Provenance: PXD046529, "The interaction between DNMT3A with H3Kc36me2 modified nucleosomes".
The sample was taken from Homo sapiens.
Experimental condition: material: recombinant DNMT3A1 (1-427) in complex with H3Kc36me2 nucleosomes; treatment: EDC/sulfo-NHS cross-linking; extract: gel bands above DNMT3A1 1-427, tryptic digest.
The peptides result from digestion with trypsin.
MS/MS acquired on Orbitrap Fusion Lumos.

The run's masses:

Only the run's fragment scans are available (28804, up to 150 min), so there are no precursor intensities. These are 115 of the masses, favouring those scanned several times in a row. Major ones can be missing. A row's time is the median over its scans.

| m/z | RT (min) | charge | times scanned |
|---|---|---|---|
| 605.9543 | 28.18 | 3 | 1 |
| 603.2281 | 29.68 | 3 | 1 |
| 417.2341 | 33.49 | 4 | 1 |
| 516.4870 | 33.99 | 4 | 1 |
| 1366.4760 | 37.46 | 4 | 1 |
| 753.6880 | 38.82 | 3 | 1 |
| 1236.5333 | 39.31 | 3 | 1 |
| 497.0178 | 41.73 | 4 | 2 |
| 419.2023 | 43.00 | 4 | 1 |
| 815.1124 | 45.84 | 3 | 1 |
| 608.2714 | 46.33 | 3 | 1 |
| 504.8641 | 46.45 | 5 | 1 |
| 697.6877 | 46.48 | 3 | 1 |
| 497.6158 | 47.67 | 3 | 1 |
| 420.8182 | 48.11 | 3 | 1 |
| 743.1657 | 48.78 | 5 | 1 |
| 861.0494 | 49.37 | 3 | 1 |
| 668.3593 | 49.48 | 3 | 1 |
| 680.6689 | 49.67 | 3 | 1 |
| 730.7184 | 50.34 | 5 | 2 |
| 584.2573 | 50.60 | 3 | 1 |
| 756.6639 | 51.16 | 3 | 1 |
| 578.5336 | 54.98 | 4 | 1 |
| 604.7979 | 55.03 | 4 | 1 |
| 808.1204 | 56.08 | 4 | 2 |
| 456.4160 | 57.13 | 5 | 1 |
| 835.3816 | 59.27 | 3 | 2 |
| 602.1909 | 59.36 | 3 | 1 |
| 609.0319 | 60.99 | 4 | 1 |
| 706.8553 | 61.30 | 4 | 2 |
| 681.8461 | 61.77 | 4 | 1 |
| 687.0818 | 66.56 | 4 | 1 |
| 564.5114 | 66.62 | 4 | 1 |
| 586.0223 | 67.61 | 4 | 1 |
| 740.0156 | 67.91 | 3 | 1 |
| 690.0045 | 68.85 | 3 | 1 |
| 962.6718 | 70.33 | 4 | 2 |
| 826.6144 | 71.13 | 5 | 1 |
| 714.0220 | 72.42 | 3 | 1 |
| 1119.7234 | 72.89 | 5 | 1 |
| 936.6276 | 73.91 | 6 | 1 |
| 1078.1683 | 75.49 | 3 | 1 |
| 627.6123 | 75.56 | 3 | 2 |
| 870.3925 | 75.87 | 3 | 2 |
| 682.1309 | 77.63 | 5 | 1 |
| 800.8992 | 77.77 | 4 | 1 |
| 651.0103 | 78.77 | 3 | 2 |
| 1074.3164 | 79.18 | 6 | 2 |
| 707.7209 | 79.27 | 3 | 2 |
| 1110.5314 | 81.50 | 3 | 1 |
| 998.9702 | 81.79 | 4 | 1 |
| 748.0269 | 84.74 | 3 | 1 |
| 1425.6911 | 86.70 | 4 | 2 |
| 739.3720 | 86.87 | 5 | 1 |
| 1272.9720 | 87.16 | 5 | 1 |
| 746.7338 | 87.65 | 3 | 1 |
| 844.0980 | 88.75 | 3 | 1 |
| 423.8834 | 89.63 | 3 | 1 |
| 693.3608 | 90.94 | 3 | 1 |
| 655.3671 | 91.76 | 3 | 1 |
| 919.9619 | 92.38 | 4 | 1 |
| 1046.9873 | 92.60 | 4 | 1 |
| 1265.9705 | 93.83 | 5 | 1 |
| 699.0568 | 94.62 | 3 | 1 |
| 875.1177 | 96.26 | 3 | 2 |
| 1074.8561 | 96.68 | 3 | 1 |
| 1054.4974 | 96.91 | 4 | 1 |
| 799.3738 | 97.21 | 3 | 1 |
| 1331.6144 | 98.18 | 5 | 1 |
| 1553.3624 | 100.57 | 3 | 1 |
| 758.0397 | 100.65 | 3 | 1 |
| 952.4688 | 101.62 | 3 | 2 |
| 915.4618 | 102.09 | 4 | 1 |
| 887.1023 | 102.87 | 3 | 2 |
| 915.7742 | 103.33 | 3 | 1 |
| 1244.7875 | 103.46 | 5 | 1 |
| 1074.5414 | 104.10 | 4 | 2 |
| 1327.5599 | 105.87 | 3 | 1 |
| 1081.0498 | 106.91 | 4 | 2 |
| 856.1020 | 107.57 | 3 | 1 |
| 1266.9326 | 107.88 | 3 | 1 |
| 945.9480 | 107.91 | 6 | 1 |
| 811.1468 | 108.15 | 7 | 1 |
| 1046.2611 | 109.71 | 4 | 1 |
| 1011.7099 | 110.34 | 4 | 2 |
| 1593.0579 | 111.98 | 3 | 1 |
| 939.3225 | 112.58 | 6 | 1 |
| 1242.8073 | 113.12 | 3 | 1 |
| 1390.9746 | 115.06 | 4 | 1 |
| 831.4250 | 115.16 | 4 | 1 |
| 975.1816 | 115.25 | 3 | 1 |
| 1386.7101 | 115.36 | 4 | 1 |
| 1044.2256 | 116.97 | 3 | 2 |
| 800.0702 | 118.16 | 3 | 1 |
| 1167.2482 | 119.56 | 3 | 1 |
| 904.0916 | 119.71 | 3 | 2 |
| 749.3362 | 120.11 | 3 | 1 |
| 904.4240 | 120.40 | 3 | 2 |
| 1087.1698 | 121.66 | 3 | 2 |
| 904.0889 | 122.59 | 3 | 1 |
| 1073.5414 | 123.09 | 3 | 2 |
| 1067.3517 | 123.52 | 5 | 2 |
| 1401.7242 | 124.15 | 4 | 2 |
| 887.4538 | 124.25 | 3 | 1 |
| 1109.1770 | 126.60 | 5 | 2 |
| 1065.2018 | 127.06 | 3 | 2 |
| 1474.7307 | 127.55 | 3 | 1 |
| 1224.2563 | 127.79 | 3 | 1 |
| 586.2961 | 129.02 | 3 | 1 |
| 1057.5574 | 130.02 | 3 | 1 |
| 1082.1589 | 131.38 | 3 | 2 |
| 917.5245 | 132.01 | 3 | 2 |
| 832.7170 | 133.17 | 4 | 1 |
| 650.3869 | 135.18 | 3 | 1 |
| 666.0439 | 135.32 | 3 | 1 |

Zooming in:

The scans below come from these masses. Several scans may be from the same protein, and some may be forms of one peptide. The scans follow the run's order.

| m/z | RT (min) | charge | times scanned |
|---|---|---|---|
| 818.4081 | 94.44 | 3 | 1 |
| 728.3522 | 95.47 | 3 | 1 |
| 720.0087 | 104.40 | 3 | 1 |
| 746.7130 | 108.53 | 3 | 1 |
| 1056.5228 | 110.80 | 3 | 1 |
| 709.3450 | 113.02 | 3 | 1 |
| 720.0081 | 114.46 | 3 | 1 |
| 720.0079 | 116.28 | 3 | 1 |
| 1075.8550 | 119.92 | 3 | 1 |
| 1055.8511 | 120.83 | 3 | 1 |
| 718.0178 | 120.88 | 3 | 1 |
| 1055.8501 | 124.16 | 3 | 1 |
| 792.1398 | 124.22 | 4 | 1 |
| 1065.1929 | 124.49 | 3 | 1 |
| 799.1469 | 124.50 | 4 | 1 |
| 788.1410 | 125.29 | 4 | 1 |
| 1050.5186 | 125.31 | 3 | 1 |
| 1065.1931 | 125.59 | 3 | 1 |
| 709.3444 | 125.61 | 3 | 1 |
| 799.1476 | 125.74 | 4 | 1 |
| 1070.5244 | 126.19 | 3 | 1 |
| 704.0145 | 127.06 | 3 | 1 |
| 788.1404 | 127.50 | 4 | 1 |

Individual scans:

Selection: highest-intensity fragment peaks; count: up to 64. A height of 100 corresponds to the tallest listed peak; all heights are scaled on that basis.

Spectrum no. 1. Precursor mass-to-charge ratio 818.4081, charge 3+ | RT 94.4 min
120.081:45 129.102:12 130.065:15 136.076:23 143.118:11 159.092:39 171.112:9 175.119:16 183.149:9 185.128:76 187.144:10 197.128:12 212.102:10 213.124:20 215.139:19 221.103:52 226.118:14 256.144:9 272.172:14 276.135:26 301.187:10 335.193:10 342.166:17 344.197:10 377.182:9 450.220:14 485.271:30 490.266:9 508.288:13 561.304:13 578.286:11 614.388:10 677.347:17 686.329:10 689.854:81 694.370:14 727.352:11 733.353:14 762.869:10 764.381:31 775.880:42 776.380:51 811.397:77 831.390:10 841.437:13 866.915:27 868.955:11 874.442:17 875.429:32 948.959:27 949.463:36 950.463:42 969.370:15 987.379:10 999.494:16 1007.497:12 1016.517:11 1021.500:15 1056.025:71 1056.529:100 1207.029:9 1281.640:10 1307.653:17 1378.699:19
Candidate sequences:
1. AQKGEIMPNIPQM(ox)SAFWYAVR (fair, 80%)
Source protein: Maltose/maltodextrin-binding periplasmic protein (malE, P0AEX9, Escherichia coli), if the peptide is right
Annotated peaks: 120.081 F immonium | 136.076 Y immonium | 159.092 W immonium | 175.119 y1 | 508.288 y4 | 677.347 y5-NH3 | 686.329 y11++ | 694.370 y5 | 762.869 b14-NH3++ | 841.437 y6 | 999.494 y8 | 1307.653 y11-CH4SO

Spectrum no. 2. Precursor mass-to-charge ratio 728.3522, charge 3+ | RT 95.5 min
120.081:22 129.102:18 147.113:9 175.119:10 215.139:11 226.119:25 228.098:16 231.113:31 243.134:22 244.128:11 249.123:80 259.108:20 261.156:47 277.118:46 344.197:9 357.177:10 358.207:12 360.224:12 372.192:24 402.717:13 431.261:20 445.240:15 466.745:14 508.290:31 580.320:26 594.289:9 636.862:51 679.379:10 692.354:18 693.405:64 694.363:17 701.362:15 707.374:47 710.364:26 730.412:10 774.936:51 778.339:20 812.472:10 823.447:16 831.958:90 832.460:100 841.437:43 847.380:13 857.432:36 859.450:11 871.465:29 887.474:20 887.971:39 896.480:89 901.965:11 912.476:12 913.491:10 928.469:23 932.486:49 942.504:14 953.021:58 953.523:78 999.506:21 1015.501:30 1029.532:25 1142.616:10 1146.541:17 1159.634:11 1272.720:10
Candidate sequences:
1. (cam)-GEIMPNIPQM(ox)SAFWYAVR (speculative, 25%)
2. GE(cam)IMPNIPQMSAFW(ox)YAVR (speculative, 5%)
3. GE(cam)IMPNIPQM(ox)SAFWYAVR (speculative, 5%)
Source protein: Maltose/maltodextrin-binding periplasmic protein (malE, P0AEX9, Escherichia coli), if the peptide is right
Annotated peaks (best match): 120.081 F immonium | 175.119 y1 | 357.177 b3 | 508.290 y4 | 694.363 y5 | 841.437 y6 | 912.476 y7 | 999.506 y8 | 1146.541 y9

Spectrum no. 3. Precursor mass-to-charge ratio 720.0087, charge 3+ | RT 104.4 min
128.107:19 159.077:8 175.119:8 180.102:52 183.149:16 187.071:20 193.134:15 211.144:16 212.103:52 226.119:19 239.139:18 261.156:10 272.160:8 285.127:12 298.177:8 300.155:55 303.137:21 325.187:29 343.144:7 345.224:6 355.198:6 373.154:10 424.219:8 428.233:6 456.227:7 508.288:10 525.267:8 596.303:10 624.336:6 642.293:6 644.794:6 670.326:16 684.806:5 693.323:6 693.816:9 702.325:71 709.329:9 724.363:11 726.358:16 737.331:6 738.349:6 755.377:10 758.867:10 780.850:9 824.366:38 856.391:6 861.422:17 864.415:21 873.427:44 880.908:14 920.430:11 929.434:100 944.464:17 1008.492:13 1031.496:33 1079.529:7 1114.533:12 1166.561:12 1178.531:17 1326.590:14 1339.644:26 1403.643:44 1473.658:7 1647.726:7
Candidate sequences:
1. GEIMPNIPQM(ox)SAFW(diox)YAVR (good, 90%)
Source protein: Maltose/maltodextrin-binding periplasmic protein (malE, P0AEX9, Escherichia coli)
Annotated peaks: 159.077 a2 | 175.119 y1 | 187.071 b2 | 272.160 a3 | 300.155 b3 | 325.187 internal PNI | 343.144 internal MPN | 345.224 y3 | 373.154 internal PQM(ox) | 456.227 internal IMPN | 508.288 y4 | 642.293 b6 | 644.794 y10-H2O++ | 670.326 y11-CH4SO++ | 693.323 y11-H2O++ | 693.816 y11-NH3++ | 702.325 y11++ | 709.329 y5-NH3 | 726.358 y5 | 738.349 b7-NH3 | 755.377 b7 | 758.867 y12++ | 864.415 y14++ | 873.427 y6 | 944.464 y7 | 1031.496 y8 | 1114.533 y9-CH4SO | 1178.531 y9 | 1339.644 y11-CH4SO | 1403.643 y11

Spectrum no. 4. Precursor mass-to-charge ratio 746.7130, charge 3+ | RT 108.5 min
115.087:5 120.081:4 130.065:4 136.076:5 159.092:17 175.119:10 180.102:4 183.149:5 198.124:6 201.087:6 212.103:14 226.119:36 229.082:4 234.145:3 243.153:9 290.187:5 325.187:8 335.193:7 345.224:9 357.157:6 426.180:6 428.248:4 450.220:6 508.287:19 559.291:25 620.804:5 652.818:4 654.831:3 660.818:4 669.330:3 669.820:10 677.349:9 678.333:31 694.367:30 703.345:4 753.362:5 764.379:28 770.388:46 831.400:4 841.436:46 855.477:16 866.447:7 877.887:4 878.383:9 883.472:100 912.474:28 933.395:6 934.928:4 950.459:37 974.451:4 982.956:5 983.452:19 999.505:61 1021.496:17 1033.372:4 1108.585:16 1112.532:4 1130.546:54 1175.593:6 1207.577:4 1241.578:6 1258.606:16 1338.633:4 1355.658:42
Compared with scan 3, the neutral mass is about 80.11 Da heavier. The peaks in common include that scan's y1, y3 and y4.
Candidate sequences:
1. KGEIMPNIPQMSAFWYAVR (firm, 99%)
Source protein: Maltose/maltodextrin-binding periplasmic protein (malE, P0AEX9, Escherichia coli)
Annotated peaks: 120.081 F immonium | 136.076 Y immonium | 159.092 W immonium | 175.119 y1 | 198.124 internal PQ-CO | 212.103 internal PN | 226.119 internal PQ | 325.187 internal PNI | 345.224 y3 | 357.157 internal PQM | 428.248 b4 | 508.287 y4 | 559.291 b5 | 620.804 y10-H2O++ | 654.831 b12-H2O++ | 669.330 y11-H2O++ | 669.820 y11-NH3++ | 678.333 y11++ | 694.367 y5 | 753.362 b7-NH3 | 770.388 b7 | 841.436 y6 | 855.477 a8 | 866.447 b8-NH3 | 883.472 b8 | 912.474 y7 | 999.505 y8 | 1108.585 b10 | 1112.532 y9-H2O | 1130.546 y9 | 1241.578 y10-NH3 | 1258.606 y10 | 1338.633 y11-NH3 | 1355.658 y11

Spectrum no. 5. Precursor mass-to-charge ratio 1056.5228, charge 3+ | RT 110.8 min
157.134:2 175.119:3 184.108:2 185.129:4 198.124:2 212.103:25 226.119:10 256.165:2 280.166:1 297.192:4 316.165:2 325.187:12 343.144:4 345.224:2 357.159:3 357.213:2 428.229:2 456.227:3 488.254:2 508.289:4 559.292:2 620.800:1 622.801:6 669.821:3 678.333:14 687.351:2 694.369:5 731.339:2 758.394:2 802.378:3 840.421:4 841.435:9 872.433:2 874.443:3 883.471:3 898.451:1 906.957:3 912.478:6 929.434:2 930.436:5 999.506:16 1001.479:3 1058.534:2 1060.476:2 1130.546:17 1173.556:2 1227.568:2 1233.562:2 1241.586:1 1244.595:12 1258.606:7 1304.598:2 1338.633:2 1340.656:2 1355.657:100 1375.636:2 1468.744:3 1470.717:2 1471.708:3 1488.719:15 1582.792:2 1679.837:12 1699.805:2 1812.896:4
Relative to scan 4, this peptide measures about 929.43 Da heavier. Recurring here: scan 4's y5, y6, y7, y8, y9, y10, y11 and y11++. Moved by the same mass: scan 4's b5 to 1488.719 (b14 here), b7 to 1699.805 (b16 here), b8 to 1812.896 (b17 here).
Candidate sequences:
1. IAATMENAQKGEIMPNIPQMSAFWYAVR (firm, 98%)
Source protein: Maltose/maltodextrin-binding periplasmic protein (malE, P0AEX9, Escherichia coli)
Annotated peaks: 157.134 a2 | 175.119 y1 | 184.108 internal PN-CO | 185.129 b2 | 198.124 internal PQ-CO | 212.103 internal PN | 226.119 internal PQ | 256.165 b3 | 325.187 internal PNI | 343.144 internal MPN | 345.224 y3 | 357.159 internal PQM | 357.213 b4 | 456.227 internal IMPN | 488.254 b5 | 508.289 y4 | 620.800 y10-H2O++ | 622.801 b12++ | 669.821 y11-NH3++ | 678.333 y11++ | 694.369 y5 | 731.339 b7 | 802.378 b8 | 840.421 y14++ | 841.435 y6 | 906.957 b17++ | 912.478 y7 | 930.436 b9 | 999.506 y8 | 1058.534 b10 | 1130.546 y9 | 1227.568 b12-NH3 | 1241.586 y10-NH3 | 1244.595 b12 | 1258.606 y10 | 1338.633 y11-NH3 | 1340.656 y23++ | 1355.657 y11 | 1468.744 y12 | 1470.717 b14-H2O | 1471.708 b14-H2O iso1 | 1488.719 b14 | 1582.792 y13 | 1679.837 y14 | 1699.805 b16 | 1812.896 b17

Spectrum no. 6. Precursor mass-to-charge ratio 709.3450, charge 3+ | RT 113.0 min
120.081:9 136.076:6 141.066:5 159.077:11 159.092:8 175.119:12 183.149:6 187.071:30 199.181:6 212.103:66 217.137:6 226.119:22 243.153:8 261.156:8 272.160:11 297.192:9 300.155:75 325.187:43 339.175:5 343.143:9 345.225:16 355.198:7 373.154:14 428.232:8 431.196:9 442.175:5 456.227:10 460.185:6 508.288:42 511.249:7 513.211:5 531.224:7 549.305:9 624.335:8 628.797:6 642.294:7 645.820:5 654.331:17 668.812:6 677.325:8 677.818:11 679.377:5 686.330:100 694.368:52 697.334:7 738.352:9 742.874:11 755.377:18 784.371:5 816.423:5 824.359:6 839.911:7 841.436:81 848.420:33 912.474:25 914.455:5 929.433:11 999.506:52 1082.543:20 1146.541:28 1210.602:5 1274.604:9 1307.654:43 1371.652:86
Compared with scan 3, the neutral mass is about 31.99 Da lighter. The peaks in common include that scan's b2, b3, b6, b7, y1, y3 and y4. Moved by the same mass: scan 3's y5 to 694.368, y6 to 841.436, y7 to 912.474, y8 to 999.506, y9 to 1146.541.
Candidate sequences:
1. GEIMPNIPQM(ox)SAFWYAVR (firm, 99%)
Source protein: Maltose/maltodextrin-binding periplasmic protein (malE, P0AEX9, Escherichia coli)
Annotated peaks: 120.081 F immonium | 136.076 Y immonium | 159.077 a2 | 159.092 W immonium | 175.119 y1 | 187.071 b2 | 212.103 internal PN | 226.119 internal PQ | 272.160 a3 | 300.155 b3 | 325.187 internal PNI | 339.175 y5-NH3++ | 343.143 internal MPN | 345.225 y3 | 373.154 internal PQM(ox) | 431.196 b4 | 456.227 internal IMPN | 460.185 internal PQM(ox)S | 508.288 y4 | 531.224 internal PQM(ox)SA | 628.797 y10-H2O++ | 642.294 b6 | 654.331 y11-CH4SO++ | 677.325 y11-H2O++ | 677.818 y11-NH3++ | 686.330 y11++ | 694.368 y5 | 697.334 internal PNIPQM(ox) | 738.352 b7-NH3 | 742.874 y12++ | 755.377 b7 | 816.423 y14-CH4SO++ | 839.911 y14-NH3++ | 841.436 y6 | 848.420 y14++ | 912.474 y7 | 999.506 y8 | 1082.543 y9-CH4SO | 1146.541 y9 | 1210.602 y10-CH4SO | 1274.604 y10 | 1307.654 y11-CH4SO | 1371.652 y11

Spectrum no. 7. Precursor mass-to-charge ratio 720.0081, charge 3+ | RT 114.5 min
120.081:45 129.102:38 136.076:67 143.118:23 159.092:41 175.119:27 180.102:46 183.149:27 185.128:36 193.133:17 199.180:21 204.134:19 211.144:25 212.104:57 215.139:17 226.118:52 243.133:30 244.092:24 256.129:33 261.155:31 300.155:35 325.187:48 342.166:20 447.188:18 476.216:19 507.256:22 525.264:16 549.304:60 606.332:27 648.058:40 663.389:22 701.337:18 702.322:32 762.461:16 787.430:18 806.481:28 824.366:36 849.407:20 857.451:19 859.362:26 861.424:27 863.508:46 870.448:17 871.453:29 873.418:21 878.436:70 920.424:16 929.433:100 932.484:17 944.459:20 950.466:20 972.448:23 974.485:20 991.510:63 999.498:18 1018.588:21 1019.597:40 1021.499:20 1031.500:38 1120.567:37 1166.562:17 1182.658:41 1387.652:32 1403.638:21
Candidate sequences:
1. GEIMPNIPQM(ox)SAFW(diox)YAVR (speculative, 35%)
2. GEIM(ox)PNIPQMSAFW(diox)YAVR (speculative, 5%)
Source protein: Maltose/maltodextrin-binding periplasmic protein (malE, P0AEX9, Escherichia coli), if the peptide is right
Annotated peaks (best match): 120.081 F immonium | 136.076 Y immonium | 159.092 W immonium | 175.119 y1 | 300.155 b3 | 702.322 y11++ | 873.418 y6 | 944.459 y7 | 1031.500 y8 | 1403.638 y11

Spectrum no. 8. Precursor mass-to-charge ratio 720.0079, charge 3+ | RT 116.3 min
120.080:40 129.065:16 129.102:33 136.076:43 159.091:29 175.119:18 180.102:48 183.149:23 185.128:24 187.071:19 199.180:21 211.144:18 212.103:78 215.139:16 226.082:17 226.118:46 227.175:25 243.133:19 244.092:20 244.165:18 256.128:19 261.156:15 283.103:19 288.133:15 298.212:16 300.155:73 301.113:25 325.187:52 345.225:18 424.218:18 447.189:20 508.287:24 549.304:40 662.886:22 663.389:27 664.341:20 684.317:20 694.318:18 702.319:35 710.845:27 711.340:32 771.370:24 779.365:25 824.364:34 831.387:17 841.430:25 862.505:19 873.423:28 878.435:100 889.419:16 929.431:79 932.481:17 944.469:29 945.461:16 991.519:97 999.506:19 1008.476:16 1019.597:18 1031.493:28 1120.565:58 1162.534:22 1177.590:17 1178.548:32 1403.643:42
Same precursor as scan 3, but 12 min later. A modification may sit on another residue here, which would move the fragments between the two sites. Recurring here: that scan's b2, b3, y1, y3, y4, y6, y7 and y8.
Candidate sequences:
1. GEIM(ox)PNIPQMSAFW(diox)YAVR (good, 85%)
Source protein: Maltose/maltodextrin-binding periplasmic protein (malE, P0AEX9, Escherichia coli)
Annotated peaks: 120.080 F immonium | 136.076 Y immonium | 159.091 W immonium | 175.119 y1 | 187.071 b2 | 300.155 b3 | 325.187 internal PNI | 345.225 y3 | 447.189 b4 | 508.287 y4 | 771.370 b7 | 873.423 y6 | 932.481 b9-CH4SO | 944.469 y7 | 1031.493 y8 | 1162.534 y9

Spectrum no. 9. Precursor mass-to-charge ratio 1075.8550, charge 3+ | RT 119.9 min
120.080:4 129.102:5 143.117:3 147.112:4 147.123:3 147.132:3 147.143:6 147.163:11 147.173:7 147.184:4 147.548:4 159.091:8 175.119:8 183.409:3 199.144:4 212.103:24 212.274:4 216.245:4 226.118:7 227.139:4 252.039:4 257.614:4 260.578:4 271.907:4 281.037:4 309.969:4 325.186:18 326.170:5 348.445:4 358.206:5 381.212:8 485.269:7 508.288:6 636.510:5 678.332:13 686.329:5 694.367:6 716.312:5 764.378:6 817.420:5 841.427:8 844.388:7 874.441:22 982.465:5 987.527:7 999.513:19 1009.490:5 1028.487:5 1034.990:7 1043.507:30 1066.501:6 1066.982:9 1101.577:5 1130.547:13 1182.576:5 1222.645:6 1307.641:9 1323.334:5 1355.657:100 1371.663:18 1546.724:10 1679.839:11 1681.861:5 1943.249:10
Candidate sequences:
1. (ac)-IAATMENAQKGEIM(ox)PNIPQMSAFWYAVR (speculative, 35%)
Source protein: Maltose/maltodextrin-binding periplasmic protein (malE, P0AEX9, Escherichia coli), if the peptide is right
Annotated peaks: 120.080 F immonium | 159.091 W immonium | 175.119 y1 | 199.144 a2 | 212.103 internal PN | 226.118 internal PQ | 227.139 b2 | 325.186 internal PNI | 381.212 b4-H2O | 508.288 y4 | 678.332 y11++ | 694.367 y5 | 844.388 b8 | 999.513 y8 | 1130.547 y9 | 1182.576 y20-H2O++ | 1355.657 y11 | 1546.724 b14 | 1679.839 y14

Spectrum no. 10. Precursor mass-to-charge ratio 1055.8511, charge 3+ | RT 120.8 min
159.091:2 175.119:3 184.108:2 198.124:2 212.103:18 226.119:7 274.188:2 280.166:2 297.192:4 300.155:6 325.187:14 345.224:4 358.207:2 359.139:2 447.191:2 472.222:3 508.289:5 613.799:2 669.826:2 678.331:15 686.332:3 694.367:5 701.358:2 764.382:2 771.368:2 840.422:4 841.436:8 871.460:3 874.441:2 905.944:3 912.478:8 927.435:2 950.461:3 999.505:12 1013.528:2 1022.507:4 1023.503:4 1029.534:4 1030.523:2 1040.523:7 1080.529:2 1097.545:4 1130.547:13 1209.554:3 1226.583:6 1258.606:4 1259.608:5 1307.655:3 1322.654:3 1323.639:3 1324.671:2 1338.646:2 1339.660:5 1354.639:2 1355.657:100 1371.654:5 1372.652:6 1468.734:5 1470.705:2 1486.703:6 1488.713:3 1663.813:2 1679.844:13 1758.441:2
Candidate sequences:
1. IAATME(-h2o)NAQKGEIM(ox)PNIPQMSAFWYAVR (tentative, 45%)
2. IAAT(-h2o)MENAQKGEIM(ox)PNIPQMSAFWYAVR (speculative, 30%)
Source protein: Maltose/maltodextrin-binding periplasmic protein (malE, P0AEX9, Escherichia coli), if the peptide is right
Annotated peaks (best match): 159.091 W immonium | 175.119 y1 | 184.108 internal PN-CO | 198.124 internal PQ-CO | 212.103 internal PN | 226.119 internal PQ | 274.188 y2 | 300.155 internal GEI | 325.187 internal PNI | 345.224 y3 | 359.139 internal M(ox)PN | 447.191 internal GEIM(ox) | 472.222 internal IM(ox)PN | 508.289 y4 | 613.799 b12++ | 678.331 y11++ | 694.367 y5 | 840.422 y14++ | 841.436 y6 | 905.944 b17++ | 912.478 y7 | 999.505 y8 | 1022.507 b10-H2O | 1023.503 b10-H2O iso1 | 1040.523 b10 | 1097.545 b11 | 1130.547 y9 | 1209.554 b12-NH3 | 1226.583 b12 | 1258.606 y10 | 1259.608 y10 iso1 | 1339.660 b13 | 1355.657 y11 | 1468.734 y12 | 1486.703 b14 | 1679.844 y14

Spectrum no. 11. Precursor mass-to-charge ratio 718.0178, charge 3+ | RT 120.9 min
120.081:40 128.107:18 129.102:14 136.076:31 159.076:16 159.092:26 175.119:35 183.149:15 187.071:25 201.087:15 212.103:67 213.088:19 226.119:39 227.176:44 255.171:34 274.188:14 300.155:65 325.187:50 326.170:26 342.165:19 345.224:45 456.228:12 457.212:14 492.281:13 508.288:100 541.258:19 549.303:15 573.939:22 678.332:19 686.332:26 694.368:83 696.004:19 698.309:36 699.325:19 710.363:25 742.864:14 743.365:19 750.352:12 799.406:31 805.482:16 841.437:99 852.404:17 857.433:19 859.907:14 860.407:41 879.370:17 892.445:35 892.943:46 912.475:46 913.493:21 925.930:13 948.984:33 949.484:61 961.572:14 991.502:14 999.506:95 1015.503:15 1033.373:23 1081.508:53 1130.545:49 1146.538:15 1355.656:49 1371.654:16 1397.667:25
Candidate sequences:
1. (+26)-GEIMPNIPQM(ox)SAFWYAVR (tentative, 45%)
2. (+26)-GEIM(ox)PNIPQMSAFWYAVR (speculative, 15%)
3. (+26)-GEIMP(ox)NIPQMSAFWYAVR (speculative, 10%)
4. (+26)-GEIMPNIP(ox)QMSAFWYAVR (speculative, 5%)
Source protein: Maltose/maltodextrin-binding periplasmic protein (malE, P0AEX9, Escherichia coli), if the peptide is right
Annotated peaks (best match): 120.081 F immonium | 136.076 Y immonium | 159.092 W immonium | 175.119 y1 | 213.088 b2 | 274.188 y2 | 325.187 internal PNI | 326.170 b3 | 345.224 y3 | 456.228 internal IMPN | 457.212 b4 | 508.288 y4 | 686.332 y11++ | 694.368 y5 | 841.437 y6 | 912.475 y7 | 999.506 y8 | 1146.538 y9 | 1371.654 y11

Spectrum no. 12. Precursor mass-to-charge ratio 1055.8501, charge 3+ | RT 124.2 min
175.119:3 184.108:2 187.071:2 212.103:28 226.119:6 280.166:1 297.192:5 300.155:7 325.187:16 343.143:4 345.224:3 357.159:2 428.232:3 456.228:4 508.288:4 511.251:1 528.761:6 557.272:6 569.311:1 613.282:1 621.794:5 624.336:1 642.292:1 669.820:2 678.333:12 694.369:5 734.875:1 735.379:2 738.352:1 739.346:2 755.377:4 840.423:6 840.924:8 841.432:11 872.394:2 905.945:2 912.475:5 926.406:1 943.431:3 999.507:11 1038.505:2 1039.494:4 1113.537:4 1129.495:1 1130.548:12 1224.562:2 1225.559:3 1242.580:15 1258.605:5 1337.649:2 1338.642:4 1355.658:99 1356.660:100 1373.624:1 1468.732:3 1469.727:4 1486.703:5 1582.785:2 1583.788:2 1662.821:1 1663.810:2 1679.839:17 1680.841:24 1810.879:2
Candidate sequences:
1. IAATM(ox)E(-h2o)NAQKGEIMPNIPQMSAFWYAVR (tentative, 45%)
2. IAAT(-h2o)M(ox)ENAQKGEIMPNIPQMSAFWYAVR (speculative, 35%)
Source protein: Maltose/maltodextrin-binding periplasmic protein (malE, P0AEX9, Escherichia coli), if the peptide is right
Annotated peaks (best match): 175.119 y1 | 184.108 internal PN-CO | 187.071 internal GE | 212.103 internal PN | 226.119 internal PQ | 300.155 internal GEI | 325.187 internal PNI | 343.143 internal MPN | 345.224 y3 | 357.159 internal PQM | 456.228 internal IMPN | 508.288 y4 | 528.761 b10++ | 557.272 b11++ | 613.282 b12-NH3++ | 621.794 b12++ | 669.820 b13-NH3++ | 678.333 b13++ | 694.369 y5 | 734.875 y12++ | 735.379 y12++ iso1 | 840.423 y14++ | 840.924 y14++ iso1 | 841.432 y6 | 905.945 b17++ | 912.475 y7 | 999.507 y8 | 1038.505 b10-H2O | 1039.494 b10-NH3 | 1113.537 b11 | 1130.548 y9 | 1224.562 b12-H2O | 1225.559 b12-NH3 | 1242.580 b12 | 1258.605 y10 | 1337.649 b13-H2O | 1338.642 b13-NH3 | 1355.658 b13 | 1356.660 b13 iso1 | 1468.732 y12 | 1469.727 y12 iso1 | 1486.703 b14 | 1582.785 y13 | 1583.788 y13 iso1 | 1662.821 y14-NH3 | 1663.810 y14-NH3 iso1 | 1679.839 y14 | 1680.841 y14 iso1 | 1810.879 b17

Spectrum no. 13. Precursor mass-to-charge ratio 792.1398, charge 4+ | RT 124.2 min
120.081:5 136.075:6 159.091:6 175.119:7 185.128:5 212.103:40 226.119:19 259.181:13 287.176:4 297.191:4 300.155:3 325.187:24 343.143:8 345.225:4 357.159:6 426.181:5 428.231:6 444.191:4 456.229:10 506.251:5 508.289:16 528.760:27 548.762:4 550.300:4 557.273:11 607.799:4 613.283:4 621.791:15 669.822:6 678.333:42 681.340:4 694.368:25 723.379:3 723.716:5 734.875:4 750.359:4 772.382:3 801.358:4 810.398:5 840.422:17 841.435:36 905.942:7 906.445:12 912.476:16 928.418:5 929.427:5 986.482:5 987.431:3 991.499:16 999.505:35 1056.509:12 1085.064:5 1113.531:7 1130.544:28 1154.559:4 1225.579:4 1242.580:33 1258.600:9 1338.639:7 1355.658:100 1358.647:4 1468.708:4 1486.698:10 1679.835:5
Candidate sequences:
1. IAATM(ox)E(-h2o)NAQKGEIMPNIPQMSAFWYAVR (tentative, 50%)
2. IAAT(-h2o)M(ox)ENAQKGEIMPNIPQMSAFWYAVR (speculative, 35%)
Source protein: Maltose/maltodextrin-binding periplasmic protein (malE, P0AEX9, Escherichia coli)
Annotated peaks (best match): 120.081 F immonium | 136.075 Y immonium | 159.091 W immonium | 175.119 y1 | 185.128 b2 | 212.103 internal PN | 226.119 internal PQ | 300.155 internal GEI | 325.187 internal PNI | 343.143 internal MPN | 345.225 y3 | 357.159 internal PQM | 444.191 internal PQMS | 456.229 internal IMPN | 508.289 y4 | 528.760 b10++ | 548.762 b11-NH3++ | 550.300 internal PNIPQ | 557.273 b11++ | 613.283 b12-NH3++ | 621.791 b12++ | 669.822 b13-NH3++ | 678.333 b13++ | 681.340 internal PNIPQM | 694.368 y5 | 734.875 y12++ | 840.422 y14++ | 841.435 y6 | 905.942 b17++ | 906.445 b17++ iso1 | 912.476 y7 | 928.418 b9 | 929.427 b9 iso1 | 999.505 y8 | 1056.509 b10 | 1113.531 b11 | 1130.544 y9 | 1242.580 b12 | 1258.600 y10 | 1338.639 b13-NH3 | 1355.658 b13 | 1468.708 b14-H2O | 1486.698 b14 | 1679.835 y14

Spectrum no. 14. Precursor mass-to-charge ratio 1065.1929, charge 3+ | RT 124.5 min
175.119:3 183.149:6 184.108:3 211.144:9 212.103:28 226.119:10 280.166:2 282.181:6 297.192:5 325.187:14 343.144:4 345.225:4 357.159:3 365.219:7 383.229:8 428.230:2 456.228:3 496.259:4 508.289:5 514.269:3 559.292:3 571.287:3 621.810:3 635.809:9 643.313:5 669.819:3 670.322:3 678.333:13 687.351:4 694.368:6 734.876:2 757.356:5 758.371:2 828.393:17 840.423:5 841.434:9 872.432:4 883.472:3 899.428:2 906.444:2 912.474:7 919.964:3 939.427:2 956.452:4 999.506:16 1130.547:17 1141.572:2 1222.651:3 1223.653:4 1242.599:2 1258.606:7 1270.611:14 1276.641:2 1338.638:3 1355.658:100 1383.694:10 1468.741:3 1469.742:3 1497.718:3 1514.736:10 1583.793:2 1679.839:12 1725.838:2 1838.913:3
Relative to scan 5, the neutral mass is about 26.01 Da heavier. Shared peaks include that scan's y8, y9, y10, y11, y11++, y12, y14 and y14++. Moved by the same mass: scan 5's b2 to 211.144, b3 to 282.181, b4 to 383.229, b5 to 514.269, b7 to 757.356.
Candidate sequences:
1. (+26)-IAATMENAQKGEIMPNIPQMSAFWYAVR (good, 90%)
Source protein: Maltose/maltodextrin-binding periplasmic protein (malE, P0AEX9, Escherichia coli)
Annotated peaks: 175.119 y1 | 183.149 a2 | 184.108 internal PN-CO | 211.144 b2 | 212.103 internal PN | 226.119 internal PQ | 282.181 b3 | 325.187 internal PNI | 343.144 internal MPN | 345.225 y3 | 357.159 internal PQM | 365.219 b4-H2O | 383.229 b4 | 456.228 internal IMPN | 496.259 b5-H2O | 508.289 y4 | 514.269 b5 | 571.287 b11++ | 635.809 b12++ | 643.313 b6 | 669.819 y11-NH3++ | 670.322 y11-NH3++ iso1 | 678.333 y11++ | 694.368 y5 | 734.876 y12++ | 757.356 b7 | 828.393 b8 | 840.423 y14++ | 841.434 y6 | 912.474 y7 | 919.964 b17++ | 939.427 b9-NH3 | 956.452 b9 | 999.506 y8 | 1130.547 y9 | 1141.572 b11 | 1258.606 y10 | 1270.611 b12 | 1338.638 y11-NH3 | 1355.658 y11 | 1383.694 b13 | 1468.741 y12 | 1469.742 y12 iso1 | 1497.718 b14-NH3 | 1514.736 b14 | 1679.839 y14 | 1725.838 b16 | 1838.913 b17

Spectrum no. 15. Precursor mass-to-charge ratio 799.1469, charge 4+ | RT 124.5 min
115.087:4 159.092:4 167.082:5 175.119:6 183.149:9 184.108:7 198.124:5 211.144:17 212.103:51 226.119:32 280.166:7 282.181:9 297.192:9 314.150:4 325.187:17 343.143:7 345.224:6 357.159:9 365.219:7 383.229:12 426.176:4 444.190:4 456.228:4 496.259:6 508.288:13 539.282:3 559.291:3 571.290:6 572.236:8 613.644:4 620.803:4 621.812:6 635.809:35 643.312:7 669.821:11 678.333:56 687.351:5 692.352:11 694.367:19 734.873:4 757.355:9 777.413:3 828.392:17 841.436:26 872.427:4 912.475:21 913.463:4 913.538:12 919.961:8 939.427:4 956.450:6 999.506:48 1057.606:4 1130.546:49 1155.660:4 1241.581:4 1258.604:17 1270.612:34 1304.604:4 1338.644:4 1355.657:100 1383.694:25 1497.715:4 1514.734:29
The same neutral mass as scan 14, in a different charge state and at about the same time. The peaks in common include that scan's y6, y7, y8, y9, y10, y11, y11++ and y12++.
Candidate sequences:
1. (+26)-IAATMENAQKGEIMPNIPQMSAFWYAVR (good, 85%)
Source protein: Maltose/maltodextrin-binding periplasmic protein (malE, P0AEX9, Escherichia coli)
Annotated peaks: 159.092 W immonium | 175.119 y1 | 183.149 a2 | 184.108 internal PN-CO | 198.124 internal PQ-CO | 211.144 b2 | 212.103 internal PN | 226.119 internal PQ | 282.181 b3 | 325.187 internal PNI | 343.143 internal MPN | 345.224 y3 | 357.159 internal PQM | 365.219 b4-H2O | 383.229 b4 | 444.190 internal PQMS | 456.228 internal IMPN | 496.259 b5-H2O | 508.288 y4 | 571.290 b11++ | 620.803 y10-H2O++ | 635.809 b12++ | 643.312 b6 | 669.821 y11-NH3++ | 678.333 y11++ | 692.352 b13++ | 694.367 y5 | 734.873 y12++ | 757.355 b7 | 828.392 b8 | 841.436 y6 | 912.475 y7 | 919.961 b17++ | 939.427 b9-NH3 | 956.450 b9 | 999.506 y8 | 1130.546 y9 | 1241.581 y10-NH3 | 1258.604 y10 | 1270.612 b12 | 1355.657 y11 | 1383.694 b13 | 1497.715 b14-NH3 | 1514.734 b14

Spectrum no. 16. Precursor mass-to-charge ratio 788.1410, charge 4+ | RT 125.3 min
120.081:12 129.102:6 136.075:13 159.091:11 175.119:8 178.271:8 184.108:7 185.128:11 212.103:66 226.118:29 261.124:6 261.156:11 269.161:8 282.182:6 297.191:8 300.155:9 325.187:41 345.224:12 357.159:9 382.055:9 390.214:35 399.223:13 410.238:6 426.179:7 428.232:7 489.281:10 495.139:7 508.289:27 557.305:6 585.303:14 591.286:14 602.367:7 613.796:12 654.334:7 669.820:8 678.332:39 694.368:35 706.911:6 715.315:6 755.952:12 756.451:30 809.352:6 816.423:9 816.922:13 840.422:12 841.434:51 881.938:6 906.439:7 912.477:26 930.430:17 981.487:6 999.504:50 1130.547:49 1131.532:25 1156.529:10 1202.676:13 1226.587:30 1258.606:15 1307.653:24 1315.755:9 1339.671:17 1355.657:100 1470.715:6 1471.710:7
Against scan 5, the neutral mass is about 18.01 Da lighter. The peaks in common include scan 5's y6, y7, y8, y9, y10, y11, y11++ and y14++. Shifted by that mass, divided by the ion's charge: scan 5's b12 to 1226.587, b12++ to 613.796, b14 to 1470.715.
Candidate sequences:
1. IAATMENAQKGE(-h2o)IMPNIPQMSAFWYAVR (tentative, 55%)
2. IAATME(-h2o)NAQKGEIMPNIPQMSAFWYAVR (speculative, 15%)
3. IAAT(-h2o)MENAQKGEIMPNIPQMSAFWYAVR (speculative, 10%)
Source protein: Maltose/maltodextrin-binding periplasmic protein (malE, P0AEX9, Escherichia coli)
Annotated peaks (best match): 120.081 F immonium | 136.075 Y immonium | 159.091 W immonium | 175.119 y1 | 184.108 internal PN-CO | 185.128 b2 | 212.103 internal PN | 226.118 internal PQ | 325.187 internal PNI | 345.224 y3 | 357.159 internal PQM | 410.238 internal KGE(-h2o)I | 508.289 y4 | 613.796 b12++ | 669.820 y11-NH3++ | 678.332 y11++ | 694.368 y5 | 840.422 y14++ | 841.434 y6 | 912.477 y7 | 930.430 b9 | 981.487 y8-H2O | 999.504 y8 | 1130.547 y9 | 1226.587 b12 | 1258.606 y10 | 1339.671 b13 | 1355.657 y11 | 1470.715 b14 | 1471.710 b14 iso1

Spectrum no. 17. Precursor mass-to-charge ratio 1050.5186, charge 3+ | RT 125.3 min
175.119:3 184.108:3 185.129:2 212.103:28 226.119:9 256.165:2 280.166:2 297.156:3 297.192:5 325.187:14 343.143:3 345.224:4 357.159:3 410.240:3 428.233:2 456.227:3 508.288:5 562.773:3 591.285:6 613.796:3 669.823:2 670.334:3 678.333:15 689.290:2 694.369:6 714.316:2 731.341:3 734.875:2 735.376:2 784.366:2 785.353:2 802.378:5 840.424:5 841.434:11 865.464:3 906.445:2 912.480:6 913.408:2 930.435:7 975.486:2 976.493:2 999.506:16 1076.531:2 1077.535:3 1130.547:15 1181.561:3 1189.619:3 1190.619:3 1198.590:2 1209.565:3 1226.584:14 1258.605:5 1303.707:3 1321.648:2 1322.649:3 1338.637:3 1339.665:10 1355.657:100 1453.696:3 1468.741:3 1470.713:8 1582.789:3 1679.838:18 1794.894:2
Against scan 5, the neutral mass is about 18.01 Da lighter. Recurring here: scan 5's y9, y10, y11, y11++, y12, y13, y14 and y14++. Moved by the same mass, divided by the ion's charge: that scan's b12 to 1226.584, b12++ to 613.796, b14 to 1470.713, b17 to 1794.894.
Candidate sequences:
1. IAATMENAQKGE(-h2o)IMPNIPQMSAFWYAVR (fair, 70%)
Source protein: Maltose/maltodextrin-binding periplasmic protein (malE, P0AEX9, Escherichia coli), if the peptide is right
Annotated peaks: 175.119 y1 | 184.108 internal PN-CO | 185.129 b2 | 212.103 internal PN | 226.119 internal PQ | 256.165 b3 | 297.156 internal KGE(-h2o) | 325.187 internal PNI | 343.143 internal MPN | 345.224 y3 | 357.159 internal PQM | 410.240 internal KGE(-h2o)I | 456.227 internal IMPN | 508.288 y4 | 613.796 b12++ | 669.823 y11-NH3++ | 670.334 b13++ | 678.333 y11++ | 694.369 y5 | 714.316 b7-NH3 | 731.341 b7 | 734.875 y12++ | 735.376 y12++ iso1 | 784.366 b8-H2O | 785.353 b8-NH3 | 802.378 b8 | 840.424 y14++ | 841.434 y6 | 912.480 y7 | 913.408 b9-NH3 | 930.435 b9 | 999.506 y8 | 1130.547 y9 | 1198.590 a12 | 1209.565 b12-NH3 | 1226.584 b12 | 1258.605 y10 | 1322.649 b13-NH3 | 1338.637 y11-NH3 | 1339.665 b13 | 1355.657 y11 | 1453.696 b14-NH3 | 1468.741 y12 | 1470.713 b14 | 1582.789 y13 | 1679.838 y14 | 1794.894 b17

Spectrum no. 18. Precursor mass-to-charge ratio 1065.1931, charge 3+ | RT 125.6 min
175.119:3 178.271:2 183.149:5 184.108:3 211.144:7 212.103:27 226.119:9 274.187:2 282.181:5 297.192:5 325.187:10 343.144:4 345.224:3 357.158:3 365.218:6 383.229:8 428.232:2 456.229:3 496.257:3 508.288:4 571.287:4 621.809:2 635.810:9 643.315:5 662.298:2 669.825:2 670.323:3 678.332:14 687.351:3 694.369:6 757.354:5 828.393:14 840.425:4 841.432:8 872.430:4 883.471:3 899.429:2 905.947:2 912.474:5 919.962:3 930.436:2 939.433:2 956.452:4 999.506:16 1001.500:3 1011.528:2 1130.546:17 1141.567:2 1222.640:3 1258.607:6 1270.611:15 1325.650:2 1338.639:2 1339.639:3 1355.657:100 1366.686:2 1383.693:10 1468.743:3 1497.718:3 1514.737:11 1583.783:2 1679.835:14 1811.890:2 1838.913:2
Same precursor as scan 14. Recurring here: that scan's y8, y9, y10, y11, y11++, y12, y14 and y14++.
Candidate sequences:
1. (+26)-IAATMENAQKGEIMPNIPQMSAFWYAVR (good, 90%)
Source protein: Maltose/maltodextrin-binding periplasmic protein (malE, P0AEX9, Escherichia coli)
Annotated peaks: 175.119 y1 | 183.149 a2 | 184.108 internal PN-CO | 211.144 b2 | 212.103 internal PN | 226.119 internal PQ | 274.187 y2 | 282.181 b3 | 325.187 internal PNI | 343.144 internal MPN | 345.224 y3 | 357.158 internal PQM | 365.218 b4-H2O | 383.229 b4 | 456.229 internal IMPN | 496.257 b5-H2O | 508.288 y4 | 571.287 b11++ | 635.810 b12++ | 643.315 b6 | 662.298 internal PQMSAF | 669.825 y11-NH3++ | 670.323 y11-NH3++ iso1 | 678.332 y11++ | 694.369 y5 | 757.354 b7 | 828.393 b8 | 840.425 y14++ | 841.432 y6 | 905.947 y15++ | 912.474 y7 | 919.962 b17++ | 939.433 b9-NH3 | 956.452 b9 | 999.506 y8 | 1130.546 y9 | 1141.567 b11 | 1258.607 y10 | 1270.611 b12 | 1338.639 y11-NH3 | 1339.639 y11-NH3 iso1 | 1355.657 y11 | 1383.693 b13 | 1468.743 y12 | 1497.718 b14-NH3 | 1514.737 b14 | 1679.835 y14 | 1838.913 b17

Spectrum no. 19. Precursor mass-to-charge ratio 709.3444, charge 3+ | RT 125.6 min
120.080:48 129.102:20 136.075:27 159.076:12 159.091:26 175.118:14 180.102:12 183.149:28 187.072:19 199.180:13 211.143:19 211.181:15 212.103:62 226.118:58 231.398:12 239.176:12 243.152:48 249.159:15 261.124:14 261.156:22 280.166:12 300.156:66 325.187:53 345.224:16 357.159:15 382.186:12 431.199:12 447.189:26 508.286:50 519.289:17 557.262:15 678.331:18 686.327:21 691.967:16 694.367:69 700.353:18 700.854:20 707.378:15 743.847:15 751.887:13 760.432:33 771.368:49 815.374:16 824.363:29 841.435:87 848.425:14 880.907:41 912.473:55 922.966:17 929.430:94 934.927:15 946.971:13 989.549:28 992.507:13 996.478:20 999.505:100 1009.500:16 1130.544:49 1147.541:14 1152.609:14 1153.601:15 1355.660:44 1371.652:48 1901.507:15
The same precursor as scan 6, but 13 min later. A modification may sit on another residue here, which would move the fragments between the two sites. Shared peaks include that scan's b3, y1, y3, y4, y5, y6, y7 and y8.
Candidate sequences:
1. GEIM(ox)PNIPQMSAFWYAVR (good, 95%)
Source protein: Maltose/maltodextrin-binding periplasmic protein (malE, P0AEX9, Escherichia coli)
Annotated peaks: 120.080 F immonium | 136.075 Y immonium | 159.076 a2 | 159.091 W immonium | 175.118 y1 | 183.149 internal IP-CO | 187.072 b2 | 211.143 internal IP | 212.103 internal PN | 226.118 internal PQ | 300.156 b3 | 325.187 internal PNI | 345.224 y3 | 357.159 internal PQM | 447.189 b4 | 508.286 y4 | 557.262 y9-NH3++ | 678.331 y11++ | 694.367 y5 | 771.368 b7 | 841.435 y6 | 912.473 y7 | 996.478 b9 | 999.505 y8 | 1130.544 y9 | 1355.660 y11

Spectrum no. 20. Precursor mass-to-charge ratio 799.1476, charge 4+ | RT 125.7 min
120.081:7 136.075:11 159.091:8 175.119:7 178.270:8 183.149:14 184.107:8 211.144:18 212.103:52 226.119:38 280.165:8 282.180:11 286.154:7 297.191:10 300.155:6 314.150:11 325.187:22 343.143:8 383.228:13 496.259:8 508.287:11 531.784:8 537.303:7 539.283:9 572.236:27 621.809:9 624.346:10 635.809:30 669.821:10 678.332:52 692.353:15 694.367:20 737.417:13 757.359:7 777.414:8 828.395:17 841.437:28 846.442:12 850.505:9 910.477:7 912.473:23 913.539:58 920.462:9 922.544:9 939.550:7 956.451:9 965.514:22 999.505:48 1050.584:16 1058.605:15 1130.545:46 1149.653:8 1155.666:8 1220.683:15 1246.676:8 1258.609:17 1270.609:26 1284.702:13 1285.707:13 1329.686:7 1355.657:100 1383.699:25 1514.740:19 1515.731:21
The same precursor as scan 15. The peaks in common include that scan's y5, y6, y7, y8, y9, y10, y11 and y11++.
Candidate sequences:
1. (+26)-IAATMENAQKGEIMPNIPQMSAFWYAVR (good, 85%)
Source protein: Maltose/maltodextrin-binding periplasmic protein (malE, P0AEX9, Escherichia coli)
Annotated peaks: 120.081 F immonium | 136.075 Y immonium | 159.091 W immonium | 175.119 y1 | 183.149 a2 | 184.107 internal PN-CO | 211.144 b2 | 212.103 internal PN | 226.119 internal PQ | 282.180 b3 | 300.155 internal GEI | 325.187 internal PNI | 343.143 internal MPN | 383.228 b4 | 496.259 b5-H2O | 508.287 y4 | 635.809 b12++ | 669.821 y11-NH3++ | 678.332 y11++ | 692.353 b13++ | 694.367 y5 | 757.359 b7 | 828.395 b8 | 841.437 y6 | 912.473 y7 | 956.451 b9 | 999.505 y8 | 1130.545 y9 | 1258.609 y10 | 1270.609 b12 | 1355.657 y11 | 1383.699 b13 | 1514.740 b14 | 1515.731 b14 iso1

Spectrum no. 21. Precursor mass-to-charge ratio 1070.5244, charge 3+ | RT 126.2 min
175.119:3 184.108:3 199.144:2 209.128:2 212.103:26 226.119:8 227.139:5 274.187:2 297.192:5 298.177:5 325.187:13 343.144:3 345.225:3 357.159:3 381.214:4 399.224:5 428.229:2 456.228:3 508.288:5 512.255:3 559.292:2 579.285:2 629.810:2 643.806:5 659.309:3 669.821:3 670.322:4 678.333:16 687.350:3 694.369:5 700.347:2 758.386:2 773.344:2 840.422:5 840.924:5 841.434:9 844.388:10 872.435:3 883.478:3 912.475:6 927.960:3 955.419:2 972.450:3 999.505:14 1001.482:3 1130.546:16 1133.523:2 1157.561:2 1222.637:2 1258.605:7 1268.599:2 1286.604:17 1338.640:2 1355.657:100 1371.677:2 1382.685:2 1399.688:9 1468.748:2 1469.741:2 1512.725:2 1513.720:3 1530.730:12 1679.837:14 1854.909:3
Compared with scan 5, this peptide measures about 42.00 Da heavier. The peaks in common include scan 5's y8, y9, y10, y11, y11++, y12, y14 and y14++. Shifted by that mass: scan 5's b2 to 227.139, b3 to 298.177, b4 to 399.224, b7 to 773.344, b8 to 844.388.
Candidate sequences:
1. (ac)-IAATMENAQKGEIMPNIPQMSAFWYAVR (good, 85%)
Source protein: Maltose/maltodextrin-binding periplasmic protein (malE, P0AEX9, Escherichia coli)
Annotated peaks: 175.119 y1 | 184.108 internal PN-CO | 199.144 a2 | 209.128 b2-H2O | 212.103 internal PN | 226.119 internal PQ | 227.139 b2 | 274.187 y2 | 298.177 b3 | 325.187 internal PNI | 343.144 internal MPN | 345.225 y3 | 357.159 internal PQM | 381.214 b4-H2O | 399.224 b4 | 456.228 internal IMPN | 508.288 y4 | 512.255 b5-H2O | 579.285 b11++ | 629.810 y10++ | 643.806 b12++ | 659.309 b6 | 669.821 y11-NH3++ | 670.322 y11-NH3++ iso1 | 678.333 y11++ | 694.369 y5 | 700.347 b13++ | 773.344 b7 | 840.422 y14++ | 840.924 y14++ iso1 | 841.434 y6 | 844.388 b8 | 912.475 y7 | 927.960 b17++ | 955.419 b9-NH3 | 972.450 b9 | 999.505 y8 | 1130.546 y9 | 1157.561 b11 | 1258.605 y10 | 1268.599 b12-H2O | 1286.604 b12 | 1338.640 y11-NH3 | 1355.657 y11 | 1399.688 b13 | 1468.748 y12 | 1469.741 y12 iso1 | 1512.725 b14-H2O | 1513.720 b14-H2O iso1 | 1530.730 b14 | 1679.837 y14 | 1854.909 b17

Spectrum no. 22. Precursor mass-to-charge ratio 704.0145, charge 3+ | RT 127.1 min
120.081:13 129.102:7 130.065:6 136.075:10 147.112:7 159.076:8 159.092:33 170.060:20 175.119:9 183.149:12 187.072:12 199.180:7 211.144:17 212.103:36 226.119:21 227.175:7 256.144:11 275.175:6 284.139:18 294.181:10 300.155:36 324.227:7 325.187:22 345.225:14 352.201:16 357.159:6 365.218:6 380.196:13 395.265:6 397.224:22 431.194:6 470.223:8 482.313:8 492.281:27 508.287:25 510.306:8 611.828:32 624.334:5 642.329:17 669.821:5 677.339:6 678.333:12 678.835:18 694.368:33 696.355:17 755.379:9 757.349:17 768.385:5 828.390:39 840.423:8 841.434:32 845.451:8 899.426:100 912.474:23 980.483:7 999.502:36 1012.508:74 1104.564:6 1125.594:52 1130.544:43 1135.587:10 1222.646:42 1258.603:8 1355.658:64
Relative to scan 19, the neutral mass is about 15.99 Da lighter. Shared peaks include that scan's y4, y5, y6, y7, y8, y9, y11 and y11++. Shifted by that mass: scan 19's b4 to 431.194, b7 to 755.379, b9 to 980.483.
Candidate sequences:
1. GEIMPNIPQMSAFWYAVR (firm, 99%)
Source protein: Maltose/maltodextrin-binding periplasmic protein (malE, P0AEX9, Escherichia coli)
Annotated peaks: 120.081 F immonium | 136.075 Y immonium | 159.076 a2 | 159.092 W immonium | 175.119 y1 | 187.072 b2 | 300.155 b3 | 325.187 internal PNI | 345.225 y3 | 357.159 internal PQM | 431.194 b4 | 508.287 y4 | 669.821 y11-NH3++ | 677.339 y5-NH3 | 678.333 y11++ | 678.835 y11++ iso1 | 694.368 y5 | 755.379 b7 | 840.423 y14++ | 841.434 y6 | 912.474 y7 | 980.483 b9 | 999.502 y8 | 1130.544 y9 | 1258.603 y10 | 1355.658 y11

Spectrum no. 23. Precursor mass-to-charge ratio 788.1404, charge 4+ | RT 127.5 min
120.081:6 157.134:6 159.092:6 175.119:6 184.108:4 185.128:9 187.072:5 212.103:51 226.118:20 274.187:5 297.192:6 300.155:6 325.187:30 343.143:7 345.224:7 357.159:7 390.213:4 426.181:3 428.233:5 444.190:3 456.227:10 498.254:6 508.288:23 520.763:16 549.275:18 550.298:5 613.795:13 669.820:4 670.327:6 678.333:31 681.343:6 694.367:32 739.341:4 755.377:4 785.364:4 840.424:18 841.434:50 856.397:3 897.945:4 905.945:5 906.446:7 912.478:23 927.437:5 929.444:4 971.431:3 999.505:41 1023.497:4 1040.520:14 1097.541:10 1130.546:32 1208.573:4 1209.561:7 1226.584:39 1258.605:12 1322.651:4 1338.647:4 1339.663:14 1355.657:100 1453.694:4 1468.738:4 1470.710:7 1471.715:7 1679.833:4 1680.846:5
Candidate sequences:
1. IAATME(-h2o)NAQKGEIMPNIPQMSAFWYAVR (tentative, 45%)
2. IAAT(-h2o)MENAQKGEIMPNIPQMSAFWYAVR (speculative, 35%)
Source protein: Maltose/maltodextrin-binding periplasmic protein (malE, P0AEX9, Escherichia coli), if the peptide is right
Annotated peaks (best match): 120.081 F immonium | 157.134 a2 | 159.092 W immonium | 175.119 y1 | 184.108 internal PN-CO | 185.128 b2 | 187.072 internal GE | 212.103 internal PN | 226.118 internal PQ | 274.187 y2 | 300.155 internal GEI | 325.187 internal PNI | 343.143 internal MPN | 345.224 y3 | 357.159 internal PQM | 444.190 internal PQMS | 456.227 internal IMPN | 508.288 y4 | 520.763 b10++ | 549.275 b11++ | 550.298 internal PNIPQ | 613.795 b12++ | 669.820 y11-NH3++ | 670.327 y11-NH3++ iso1 | 678.333 y11++ | 681.343 internal PNIPQM | 694.367 y5 | 840.424 y14++ | 841.434 y6 | 897.945 b17++ | 905.945 y15++ | 906.446 y15++ iso1 | 912.478 y7 | 999.505 y8 | 1023.497 b10-NH3 | 1040.520 b10 | 1097.541 b11 | 1130.546 y9 | 1208.573 b12-H2O | 1209.561 b12-NH3 | 1226.584 b12 | 1258.605 y10 | 1322.651 b13-NH3 | 1339.663 b13 | 1355.657 y11 | 1453.694 b14-NH3 | 1468.738 y12 | 1470.710 b14 | 1471.715 b14 iso1 | 1679.833 y14 | 1680.846 y14 iso1

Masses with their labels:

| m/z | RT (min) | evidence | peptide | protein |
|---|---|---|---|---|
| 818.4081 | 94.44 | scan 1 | AQKGEIMPNIPQM(ox)SAFWYAVR (uncertain) | malE, if the peptide is right |
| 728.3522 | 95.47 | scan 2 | (cam)-GEIMPNIPQM(ox)SAFWYAVR (only a guess) | malE, if the peptide is right |
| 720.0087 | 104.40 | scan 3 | GEIMPNIPQM(ox)SAFW(diox)YAVR | malE |
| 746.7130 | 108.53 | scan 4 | KGEIMPNIPQMSAFWYAVR | malE |
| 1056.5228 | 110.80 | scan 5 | IAATMENAQKGEIMPNIPQMSAFWYAVR | malE |
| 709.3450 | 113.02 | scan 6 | GEIMPNIPQM(ox)SAFWYAVR | malE |
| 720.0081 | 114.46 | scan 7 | GEIMPNIPQM(ox)SAFW(diox)YAVR (only a guess) | malE, if the peptide is right |
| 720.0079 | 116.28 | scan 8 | GEIM(ox)PNIPQMSAFW(diox)YAVR | malE |
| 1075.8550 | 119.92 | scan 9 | (ac)-IAATMENAQKGEIM(ox)PNIPQMSAFWYAVR (only a guess) | malE, if the peptide is right |
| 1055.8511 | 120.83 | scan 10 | IAATME(-h2o)NAQKGEIM(ox)PNIPQMSAFWYAVR (only a guess) | malE, if the peptide is right |
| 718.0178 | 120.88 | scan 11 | (+26)-GEIMPNIPQM(ox)SAFWYAVR (only a guess) | malE, if the peptide is right |
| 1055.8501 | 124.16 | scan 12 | IAATM(ox)E(-h2o)NAQKGEIMPNIPQMSAFWYAVR (only a guess) | malE, if the peptide is right |
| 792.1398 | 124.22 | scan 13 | IAATM(ox)E(-h2o)NAQKGEIMPNIPQMSAFWYAVR (site uncertain) | malE |
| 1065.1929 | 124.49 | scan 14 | (+26)-IAATMENAQKGEIMPNIPQMSAFWYAVR | malE |
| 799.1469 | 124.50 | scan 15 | (+26)-IAATMENAQKGEIMPNIPQMSAFWYAVR | malE |
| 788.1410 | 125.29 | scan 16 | IAATMENAQKGE(-h2o)IMPNIPQMSAFWYAVR (site uncertain) | malE |
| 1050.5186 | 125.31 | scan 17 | IAATMENAQKGE(-h2o)IMPNIPQMSAFWYAVR (uncertain) | malE, if the peptide is right |
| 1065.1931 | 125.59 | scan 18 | (+26)-IAATMENAQKGEIMPNIPQMSAFWYAVR | malE |
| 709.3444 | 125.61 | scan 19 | GEIM(ox)PNIPQMSAFWYAVR | malE |
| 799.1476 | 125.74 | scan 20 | (+26)-IAATMENAQKGEIMPNIPQMSAFWYAVR | malE |
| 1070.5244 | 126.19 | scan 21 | (ac)-IAATMENAQKGEIMPNIPQMSAFWYAVR | malE |
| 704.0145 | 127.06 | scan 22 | GEIMPNIPQMSAFWYAVR | malE |
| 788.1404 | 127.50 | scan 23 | IAATME(-h2o)NAQKGEIMPNIPQMSAFWYAVR (only a guess) | malE, if the peptide is right |

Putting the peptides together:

- Scans 3, 4, 5, 6, 8, 13, 14, 15, 16, 18, 19, 20, 21 and 22: 3 peptides of Maltose/maltodextrin-binding periplasmic protein (malE, P0AEX9, Escherichia coli). These scans cover residues 343-370 of its 396 residues. Scans 1, 2, 7, 9, 10, 11, 12, 17 and 23 may belong here too.